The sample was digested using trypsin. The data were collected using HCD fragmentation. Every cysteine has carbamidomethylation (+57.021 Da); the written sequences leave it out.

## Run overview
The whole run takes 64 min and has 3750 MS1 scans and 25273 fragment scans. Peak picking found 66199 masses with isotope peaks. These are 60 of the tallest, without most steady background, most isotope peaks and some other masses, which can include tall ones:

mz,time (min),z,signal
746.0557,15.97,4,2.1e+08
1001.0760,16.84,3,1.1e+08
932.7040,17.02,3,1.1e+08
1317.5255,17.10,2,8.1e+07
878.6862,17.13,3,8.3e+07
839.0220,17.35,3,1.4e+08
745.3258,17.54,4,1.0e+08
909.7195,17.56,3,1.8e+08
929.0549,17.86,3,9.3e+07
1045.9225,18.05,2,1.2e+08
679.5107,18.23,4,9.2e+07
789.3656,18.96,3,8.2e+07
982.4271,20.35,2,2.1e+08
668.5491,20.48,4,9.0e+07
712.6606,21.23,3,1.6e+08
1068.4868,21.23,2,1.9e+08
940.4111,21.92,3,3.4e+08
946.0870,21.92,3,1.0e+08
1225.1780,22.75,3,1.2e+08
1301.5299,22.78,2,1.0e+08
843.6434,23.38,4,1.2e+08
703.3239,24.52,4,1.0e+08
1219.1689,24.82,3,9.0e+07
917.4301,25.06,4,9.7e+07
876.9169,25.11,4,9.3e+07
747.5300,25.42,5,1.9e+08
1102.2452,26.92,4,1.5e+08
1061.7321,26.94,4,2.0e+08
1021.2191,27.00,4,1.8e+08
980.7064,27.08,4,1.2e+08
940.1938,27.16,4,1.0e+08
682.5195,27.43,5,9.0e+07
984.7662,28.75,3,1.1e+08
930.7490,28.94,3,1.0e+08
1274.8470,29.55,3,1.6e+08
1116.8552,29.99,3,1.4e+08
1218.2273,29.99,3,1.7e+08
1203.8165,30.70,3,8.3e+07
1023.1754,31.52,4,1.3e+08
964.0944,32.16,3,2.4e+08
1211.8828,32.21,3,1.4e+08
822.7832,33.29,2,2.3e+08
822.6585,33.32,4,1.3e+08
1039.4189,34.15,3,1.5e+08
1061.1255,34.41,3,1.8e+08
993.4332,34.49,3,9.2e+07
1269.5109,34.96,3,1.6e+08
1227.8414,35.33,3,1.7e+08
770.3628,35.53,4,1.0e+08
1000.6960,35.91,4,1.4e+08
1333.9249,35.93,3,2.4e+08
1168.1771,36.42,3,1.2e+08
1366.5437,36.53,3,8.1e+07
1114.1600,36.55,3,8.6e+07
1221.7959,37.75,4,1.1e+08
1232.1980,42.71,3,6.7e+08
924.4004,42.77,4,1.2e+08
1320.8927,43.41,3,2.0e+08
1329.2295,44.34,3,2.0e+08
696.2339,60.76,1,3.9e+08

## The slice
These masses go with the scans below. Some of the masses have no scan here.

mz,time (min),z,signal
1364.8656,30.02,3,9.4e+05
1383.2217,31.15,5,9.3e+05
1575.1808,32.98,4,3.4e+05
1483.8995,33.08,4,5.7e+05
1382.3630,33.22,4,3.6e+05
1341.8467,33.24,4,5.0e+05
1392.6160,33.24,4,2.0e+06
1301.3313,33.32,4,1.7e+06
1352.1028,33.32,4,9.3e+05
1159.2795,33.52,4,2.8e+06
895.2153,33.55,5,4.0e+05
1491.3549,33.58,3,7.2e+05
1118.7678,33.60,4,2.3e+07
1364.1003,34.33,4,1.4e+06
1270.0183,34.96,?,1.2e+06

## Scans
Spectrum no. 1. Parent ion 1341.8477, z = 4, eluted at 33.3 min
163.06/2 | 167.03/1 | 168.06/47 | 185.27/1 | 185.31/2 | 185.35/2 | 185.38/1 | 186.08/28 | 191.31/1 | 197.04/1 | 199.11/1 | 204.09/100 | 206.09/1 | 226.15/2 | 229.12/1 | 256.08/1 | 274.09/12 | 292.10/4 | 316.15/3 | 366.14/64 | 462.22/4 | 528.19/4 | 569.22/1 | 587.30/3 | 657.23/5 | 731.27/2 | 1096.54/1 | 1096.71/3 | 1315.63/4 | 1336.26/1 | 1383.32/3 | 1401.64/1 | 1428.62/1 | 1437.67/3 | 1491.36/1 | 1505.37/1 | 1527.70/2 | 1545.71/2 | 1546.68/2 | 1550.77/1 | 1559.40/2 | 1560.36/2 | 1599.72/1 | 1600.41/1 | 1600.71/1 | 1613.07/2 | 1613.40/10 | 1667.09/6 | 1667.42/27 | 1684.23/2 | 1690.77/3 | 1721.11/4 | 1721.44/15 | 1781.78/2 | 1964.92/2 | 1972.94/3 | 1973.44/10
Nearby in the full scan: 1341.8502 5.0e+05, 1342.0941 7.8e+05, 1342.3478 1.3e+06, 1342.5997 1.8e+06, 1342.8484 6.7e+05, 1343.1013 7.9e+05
Likeliest peptide: none found

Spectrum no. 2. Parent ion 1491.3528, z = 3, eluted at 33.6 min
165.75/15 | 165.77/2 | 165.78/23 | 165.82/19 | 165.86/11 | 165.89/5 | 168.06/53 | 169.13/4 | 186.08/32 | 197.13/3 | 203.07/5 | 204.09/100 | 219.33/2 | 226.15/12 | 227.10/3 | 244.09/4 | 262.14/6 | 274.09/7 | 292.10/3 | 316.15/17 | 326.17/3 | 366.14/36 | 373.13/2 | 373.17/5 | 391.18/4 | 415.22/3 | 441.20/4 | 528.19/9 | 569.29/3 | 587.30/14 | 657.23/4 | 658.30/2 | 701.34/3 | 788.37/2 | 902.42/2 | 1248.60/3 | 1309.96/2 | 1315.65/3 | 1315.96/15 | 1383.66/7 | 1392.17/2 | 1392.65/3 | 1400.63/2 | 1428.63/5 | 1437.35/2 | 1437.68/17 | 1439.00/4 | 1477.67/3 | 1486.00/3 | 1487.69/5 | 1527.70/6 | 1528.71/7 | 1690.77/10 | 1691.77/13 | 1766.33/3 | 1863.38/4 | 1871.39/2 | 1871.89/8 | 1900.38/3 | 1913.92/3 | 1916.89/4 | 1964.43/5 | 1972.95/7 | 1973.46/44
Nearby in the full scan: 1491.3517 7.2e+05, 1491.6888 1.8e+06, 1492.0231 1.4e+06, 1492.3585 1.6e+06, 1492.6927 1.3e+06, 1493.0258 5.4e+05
Likeliest peptide: not identified

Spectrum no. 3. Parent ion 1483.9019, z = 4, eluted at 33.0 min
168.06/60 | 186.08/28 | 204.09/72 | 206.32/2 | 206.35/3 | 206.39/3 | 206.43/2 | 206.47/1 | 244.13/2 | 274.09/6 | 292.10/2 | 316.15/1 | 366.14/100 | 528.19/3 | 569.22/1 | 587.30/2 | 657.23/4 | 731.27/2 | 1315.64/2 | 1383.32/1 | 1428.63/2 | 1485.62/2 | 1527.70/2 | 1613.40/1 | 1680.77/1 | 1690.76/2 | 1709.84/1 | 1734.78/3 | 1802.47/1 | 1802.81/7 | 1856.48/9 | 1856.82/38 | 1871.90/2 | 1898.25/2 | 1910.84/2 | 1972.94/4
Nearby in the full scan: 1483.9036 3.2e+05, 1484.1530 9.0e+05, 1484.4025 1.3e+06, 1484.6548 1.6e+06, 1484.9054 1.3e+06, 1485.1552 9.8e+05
Likeliest peptide: unknown

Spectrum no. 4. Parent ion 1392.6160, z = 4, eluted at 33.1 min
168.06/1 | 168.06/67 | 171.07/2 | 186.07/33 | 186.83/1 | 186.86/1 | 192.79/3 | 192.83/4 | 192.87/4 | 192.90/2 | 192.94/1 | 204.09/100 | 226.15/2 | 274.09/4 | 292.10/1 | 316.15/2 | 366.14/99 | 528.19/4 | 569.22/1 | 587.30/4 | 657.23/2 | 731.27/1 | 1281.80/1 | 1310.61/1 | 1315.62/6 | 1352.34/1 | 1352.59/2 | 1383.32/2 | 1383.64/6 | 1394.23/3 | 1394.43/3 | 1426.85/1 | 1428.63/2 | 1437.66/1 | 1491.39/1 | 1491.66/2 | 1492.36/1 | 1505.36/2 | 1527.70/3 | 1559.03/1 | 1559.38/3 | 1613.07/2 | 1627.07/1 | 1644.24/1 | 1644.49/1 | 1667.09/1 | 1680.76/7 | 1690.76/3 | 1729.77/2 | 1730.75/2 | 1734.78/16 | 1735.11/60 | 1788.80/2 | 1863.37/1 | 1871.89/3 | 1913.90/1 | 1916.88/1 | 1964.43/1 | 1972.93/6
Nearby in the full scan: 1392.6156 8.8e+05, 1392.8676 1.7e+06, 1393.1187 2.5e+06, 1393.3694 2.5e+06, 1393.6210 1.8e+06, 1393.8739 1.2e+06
Likeliest peptide: no reliable match

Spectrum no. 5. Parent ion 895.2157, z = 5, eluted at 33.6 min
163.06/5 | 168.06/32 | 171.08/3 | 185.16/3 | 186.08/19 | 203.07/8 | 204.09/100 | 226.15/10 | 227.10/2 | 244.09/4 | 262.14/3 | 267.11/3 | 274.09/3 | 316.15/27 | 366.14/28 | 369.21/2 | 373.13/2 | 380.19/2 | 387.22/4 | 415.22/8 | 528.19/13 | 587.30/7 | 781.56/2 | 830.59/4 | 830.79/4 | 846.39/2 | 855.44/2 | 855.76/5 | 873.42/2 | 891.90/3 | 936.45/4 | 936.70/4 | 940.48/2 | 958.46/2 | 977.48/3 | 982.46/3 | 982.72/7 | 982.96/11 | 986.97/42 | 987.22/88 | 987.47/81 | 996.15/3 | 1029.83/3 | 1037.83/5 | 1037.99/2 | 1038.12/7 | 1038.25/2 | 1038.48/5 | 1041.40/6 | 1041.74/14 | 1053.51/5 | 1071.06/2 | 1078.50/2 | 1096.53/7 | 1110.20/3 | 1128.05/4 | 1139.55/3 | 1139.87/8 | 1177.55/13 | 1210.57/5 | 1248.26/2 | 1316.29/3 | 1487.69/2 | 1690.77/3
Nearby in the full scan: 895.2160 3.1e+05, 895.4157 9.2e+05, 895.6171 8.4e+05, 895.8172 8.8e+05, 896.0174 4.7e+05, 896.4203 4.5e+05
Likeliest peptide: not identified

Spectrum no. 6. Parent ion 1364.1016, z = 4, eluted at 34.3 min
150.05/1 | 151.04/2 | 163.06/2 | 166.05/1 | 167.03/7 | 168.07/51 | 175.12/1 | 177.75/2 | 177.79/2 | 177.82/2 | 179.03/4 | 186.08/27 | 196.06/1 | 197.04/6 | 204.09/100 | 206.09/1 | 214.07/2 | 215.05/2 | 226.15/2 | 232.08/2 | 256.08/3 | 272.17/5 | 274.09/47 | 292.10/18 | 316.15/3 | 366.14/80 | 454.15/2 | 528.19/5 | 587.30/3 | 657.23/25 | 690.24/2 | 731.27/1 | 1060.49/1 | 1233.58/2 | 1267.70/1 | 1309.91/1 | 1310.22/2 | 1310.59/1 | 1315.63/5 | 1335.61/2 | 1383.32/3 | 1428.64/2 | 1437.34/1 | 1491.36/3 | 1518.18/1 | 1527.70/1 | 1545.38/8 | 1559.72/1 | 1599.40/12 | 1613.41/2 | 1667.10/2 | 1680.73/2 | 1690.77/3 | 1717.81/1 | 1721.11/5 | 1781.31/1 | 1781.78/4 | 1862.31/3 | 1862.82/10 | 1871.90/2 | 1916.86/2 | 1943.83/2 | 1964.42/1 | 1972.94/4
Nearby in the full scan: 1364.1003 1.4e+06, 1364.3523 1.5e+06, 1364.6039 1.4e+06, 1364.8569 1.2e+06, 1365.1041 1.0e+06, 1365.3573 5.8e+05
Likeliest peptide: no peptide assigned

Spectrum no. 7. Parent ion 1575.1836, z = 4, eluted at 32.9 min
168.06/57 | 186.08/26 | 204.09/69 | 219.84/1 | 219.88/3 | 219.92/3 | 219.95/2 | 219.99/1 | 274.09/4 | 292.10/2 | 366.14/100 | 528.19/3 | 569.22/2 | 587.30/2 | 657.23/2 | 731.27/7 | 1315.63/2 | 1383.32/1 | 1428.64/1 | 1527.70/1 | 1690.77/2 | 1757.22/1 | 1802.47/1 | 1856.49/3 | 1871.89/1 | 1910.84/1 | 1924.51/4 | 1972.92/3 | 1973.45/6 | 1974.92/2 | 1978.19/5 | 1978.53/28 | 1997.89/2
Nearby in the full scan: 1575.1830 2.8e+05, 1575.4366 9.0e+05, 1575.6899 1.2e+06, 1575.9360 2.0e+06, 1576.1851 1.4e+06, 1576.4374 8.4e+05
Likeliest peptide: unidentified

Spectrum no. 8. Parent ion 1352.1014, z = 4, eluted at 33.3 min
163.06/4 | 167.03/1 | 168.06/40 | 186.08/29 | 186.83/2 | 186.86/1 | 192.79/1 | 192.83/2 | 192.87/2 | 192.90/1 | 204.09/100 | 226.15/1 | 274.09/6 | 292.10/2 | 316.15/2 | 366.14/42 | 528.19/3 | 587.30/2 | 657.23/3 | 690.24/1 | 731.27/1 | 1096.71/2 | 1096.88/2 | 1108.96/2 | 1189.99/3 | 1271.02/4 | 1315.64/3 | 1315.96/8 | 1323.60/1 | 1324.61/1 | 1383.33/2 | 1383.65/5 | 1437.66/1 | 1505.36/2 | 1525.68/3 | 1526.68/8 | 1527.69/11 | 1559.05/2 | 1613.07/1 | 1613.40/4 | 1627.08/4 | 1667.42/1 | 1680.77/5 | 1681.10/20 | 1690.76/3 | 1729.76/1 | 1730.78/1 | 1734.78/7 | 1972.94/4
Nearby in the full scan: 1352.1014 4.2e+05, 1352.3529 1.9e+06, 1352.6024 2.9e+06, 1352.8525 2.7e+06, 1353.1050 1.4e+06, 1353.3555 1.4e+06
Likeliest peptide: no confident match

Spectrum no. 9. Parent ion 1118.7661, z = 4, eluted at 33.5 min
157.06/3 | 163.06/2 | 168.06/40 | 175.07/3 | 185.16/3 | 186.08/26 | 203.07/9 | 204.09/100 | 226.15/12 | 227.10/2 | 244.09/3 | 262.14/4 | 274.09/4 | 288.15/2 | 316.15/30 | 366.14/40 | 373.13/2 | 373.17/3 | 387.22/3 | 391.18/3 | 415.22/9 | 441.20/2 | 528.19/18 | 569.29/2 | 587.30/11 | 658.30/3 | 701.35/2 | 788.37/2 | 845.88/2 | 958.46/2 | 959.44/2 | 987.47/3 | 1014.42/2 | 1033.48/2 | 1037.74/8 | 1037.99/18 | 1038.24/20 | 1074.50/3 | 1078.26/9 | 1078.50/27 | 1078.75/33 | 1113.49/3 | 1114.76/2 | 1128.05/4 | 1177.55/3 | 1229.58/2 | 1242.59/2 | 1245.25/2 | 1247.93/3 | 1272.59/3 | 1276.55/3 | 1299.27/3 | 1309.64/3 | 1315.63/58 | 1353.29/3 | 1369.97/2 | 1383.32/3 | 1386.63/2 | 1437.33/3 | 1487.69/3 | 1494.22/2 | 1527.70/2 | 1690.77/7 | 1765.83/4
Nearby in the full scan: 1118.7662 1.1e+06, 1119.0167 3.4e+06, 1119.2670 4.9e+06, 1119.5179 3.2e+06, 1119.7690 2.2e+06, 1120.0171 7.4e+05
Likeliest peptide: SDLVNEEATGQFHVYPELPKPSISSNNSNPVEDK plus an N-glycan near 730 Da; its composition is open, 90%
Identified fragments:
157.06/3 ? | 163.06/2 ? | 168.06/40 HexNAc-2H2O oxonium | 175.07/3 a2 | 185.16/3 ? | 186.08/26 HexNAc-H2O oxonium | 203.07/9 b2 | 204.09/100 HexNAc oxonium | 226.15/12 int PK | 227.10/2 int PE | 244.09/3 int NE | 262.14/4 y2 | 274.09/4 ? | 288.15/2 a3 | 316.15/30 b3 | 366.14/40 HexHexNAc oxonium | 373.13/2 int NEE | 373.17/3 y3-H2O | 387.22/3 a4 | 391.18/3 y3 | 415.22/9 b4 | 441.20/2 int PVED | 528.19/18 Hex2HexNAc oxonium | 569.29/2 y5-H2O | 587.30/11 y5 | 658.30/3 b6 | 701.35/2 y6 | 788.37/2 y7 | 845.88/2 b15++ | 958.46/2 ? | 959.44/2 ? | 987.47/3 ? | 1014.42/2 ? | 1033.48/2 ? | 1037.74/8 Y2++++ | 1037.99/18 Y2++++ isotope | 1038.24/20 Y2++++ 2nd isotope | 1074.50/3 ? | 1078.26/9 ? | 1078.50/27 ? | 1078.75/33 ? | 1113.49/3 ? | 1114.76/2 ? | 1128.05/4 b20++ | 1177.55/3 ? | 1229.58/2 ? | 1242.59/2 ? | 1245.25/2 ? | 1247.93/3 Y0+++ | 1272.59/3 ? | 1276.55/3 ? | 1299.27/3 ? | 1309.64/3 ? | 1315.63/58 Y1+++ | 1353.29/3 ? | 1369.97/2 ? | 1383.32/3 Y2+++ | 1386.63/2 ? | 1437.33/3 Y3+++ | 1487.69/3 y14 | 1494.22/2 ? | 1527.70/2 b14 | 1690.77/7 b15 | 1765.83/4 ?

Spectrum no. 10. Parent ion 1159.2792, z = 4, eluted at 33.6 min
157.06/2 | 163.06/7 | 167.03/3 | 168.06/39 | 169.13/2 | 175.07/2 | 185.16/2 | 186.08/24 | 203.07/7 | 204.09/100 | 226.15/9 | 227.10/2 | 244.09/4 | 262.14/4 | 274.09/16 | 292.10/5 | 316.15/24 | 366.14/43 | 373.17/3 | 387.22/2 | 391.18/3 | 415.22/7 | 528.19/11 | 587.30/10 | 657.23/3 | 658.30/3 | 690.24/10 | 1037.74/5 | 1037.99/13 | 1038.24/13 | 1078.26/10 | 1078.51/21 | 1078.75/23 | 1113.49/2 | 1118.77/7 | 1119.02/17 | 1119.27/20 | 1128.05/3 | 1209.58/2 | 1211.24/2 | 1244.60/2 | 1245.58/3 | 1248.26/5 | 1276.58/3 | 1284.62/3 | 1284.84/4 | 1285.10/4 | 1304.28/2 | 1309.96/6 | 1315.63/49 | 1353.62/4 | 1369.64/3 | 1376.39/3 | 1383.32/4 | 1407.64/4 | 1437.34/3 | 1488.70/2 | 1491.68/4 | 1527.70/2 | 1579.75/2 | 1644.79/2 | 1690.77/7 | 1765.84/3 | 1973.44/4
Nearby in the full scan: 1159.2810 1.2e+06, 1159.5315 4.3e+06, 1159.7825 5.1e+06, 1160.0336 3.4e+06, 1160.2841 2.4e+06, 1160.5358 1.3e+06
Likeliest peptide: SDLVNEEATGQFHVYPELPKPSISSNNSNPVEDK with an N-glycan of about 892 Da, composition not settled, 90%
Identified fragments:
157.06/2 ? | 163.06/7 ? | 167.03/3 ? | 168.06/39 HexNAc-2H2O oxonium | 169.13/2 ? | 175.07/2 a2 | 185.16/2 ? | 186.08/24 HexNAc-H2O oxonium | 203.07/7 b2 | 204.09/100 HexNAc oxonium | 226.15/9 int PK | 227.10/2 int PE | 244.09/4 int NE | 262.14/4 y2 | 274.09/16 ? | 292.10/5 ? | 316.15/24 b3 | 366.14/43 HexHexNAc oxonium | 373.17/3 y3-H2O | 387.22/2 a4 | 391.18/3 y3 | 415.22/7 b4 | 528.19/11 Hex2HexNAc oxonium | 587.30/10 y5 | 657.23/3 ? | 658.30/3 b6 | 690.24/10 ? | 1037.74/5 Y2++++ | 1037.99/13 Y2++++ isotope | 1038.24/13 Y2++++ 2nd isotope | 1078.26/10 Y3++++ | 1078.51/21 Y3++++ isotope | 1078.75/23 Y3++++ 2nd isotope | 1113.49/2 ? | 1118.77/7 Y4++++ | 1119.02/17 Y4++++ isotope | 1119.27/20 Y4++++ 2nd isotope | 1128.05/3 b20++ | 1209.58/2 ? | 1211.24/2 ? | 1244.60/2 ? | 1245.58/3 ? | 1248.26/5 ? | 1276.58/3 ? | 1284.62/3 ? | 1284.84/4 ? | 1285.10/4 ? | 1304.28/2 ? | 1309.96/6 ? | 1315.63/49 Y1+++ | 1353.62/4 ? | 1369.64/3 ? | 1376.39/3 ? | 1383.32/4 Y2+++ | 1407.64/4 ? | 1437.34/3 Y3+++ | 1488.70/2 ? | 1491.68/4 ? | 1527.70/2 b14 | 1579.75/2 ? | 1644.79/2 ? | 1690.77/7 b15 | 1765.84/3 ? | 1973.44/4 ?

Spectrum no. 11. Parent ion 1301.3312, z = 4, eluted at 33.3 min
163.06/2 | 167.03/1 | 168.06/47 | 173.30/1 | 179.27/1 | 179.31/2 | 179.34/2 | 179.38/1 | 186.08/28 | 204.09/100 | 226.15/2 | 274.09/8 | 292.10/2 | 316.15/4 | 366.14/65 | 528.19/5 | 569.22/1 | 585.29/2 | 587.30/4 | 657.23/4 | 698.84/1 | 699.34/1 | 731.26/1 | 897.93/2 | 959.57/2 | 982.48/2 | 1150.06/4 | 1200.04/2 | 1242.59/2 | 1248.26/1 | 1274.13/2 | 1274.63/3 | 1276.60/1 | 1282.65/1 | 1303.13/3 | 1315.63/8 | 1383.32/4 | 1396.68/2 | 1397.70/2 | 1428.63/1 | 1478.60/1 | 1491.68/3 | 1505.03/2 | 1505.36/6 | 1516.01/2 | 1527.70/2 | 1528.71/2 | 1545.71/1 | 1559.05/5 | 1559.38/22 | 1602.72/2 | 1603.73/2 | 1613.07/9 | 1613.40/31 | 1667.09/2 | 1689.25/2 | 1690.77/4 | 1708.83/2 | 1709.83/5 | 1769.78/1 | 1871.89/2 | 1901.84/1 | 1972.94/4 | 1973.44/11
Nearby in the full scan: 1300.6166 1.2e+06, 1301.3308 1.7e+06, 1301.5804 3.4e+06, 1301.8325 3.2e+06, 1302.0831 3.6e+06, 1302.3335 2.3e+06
Likeliest peptide: no reliable match

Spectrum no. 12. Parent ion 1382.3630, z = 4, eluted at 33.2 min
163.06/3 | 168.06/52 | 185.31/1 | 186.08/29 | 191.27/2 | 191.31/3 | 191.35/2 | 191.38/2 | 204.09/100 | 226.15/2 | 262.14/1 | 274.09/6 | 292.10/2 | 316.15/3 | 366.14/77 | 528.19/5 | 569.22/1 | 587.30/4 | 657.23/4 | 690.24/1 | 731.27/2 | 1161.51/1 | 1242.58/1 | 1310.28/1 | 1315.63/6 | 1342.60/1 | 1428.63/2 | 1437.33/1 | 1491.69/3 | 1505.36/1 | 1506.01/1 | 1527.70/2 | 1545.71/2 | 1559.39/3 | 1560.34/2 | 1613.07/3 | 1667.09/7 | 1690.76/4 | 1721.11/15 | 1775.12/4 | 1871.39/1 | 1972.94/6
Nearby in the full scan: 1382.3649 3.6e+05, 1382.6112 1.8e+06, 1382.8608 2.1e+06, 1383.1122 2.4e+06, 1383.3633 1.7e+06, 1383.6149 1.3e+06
Likeliest peptide: no reliable match

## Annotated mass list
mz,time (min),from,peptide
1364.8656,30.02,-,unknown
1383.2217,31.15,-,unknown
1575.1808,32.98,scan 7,unknown
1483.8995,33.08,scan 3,unknown
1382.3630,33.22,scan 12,unknown
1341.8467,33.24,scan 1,unknown
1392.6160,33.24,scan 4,unknown
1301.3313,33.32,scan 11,unknown
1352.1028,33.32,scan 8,unknown
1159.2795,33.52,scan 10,"SDLVNEEATGQFHVYPELPKPSISSNNSNPVEDK, glycosylated (about 892 Da of glycan, composition uncertain)"
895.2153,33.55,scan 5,unknown
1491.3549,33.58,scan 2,unknown
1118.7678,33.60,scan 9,SDLVNEEATGQFHVYPELPKPSISSNNSNPVEDK carrying about 730 Da of N-glycan of unsettled composition
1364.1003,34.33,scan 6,unknown
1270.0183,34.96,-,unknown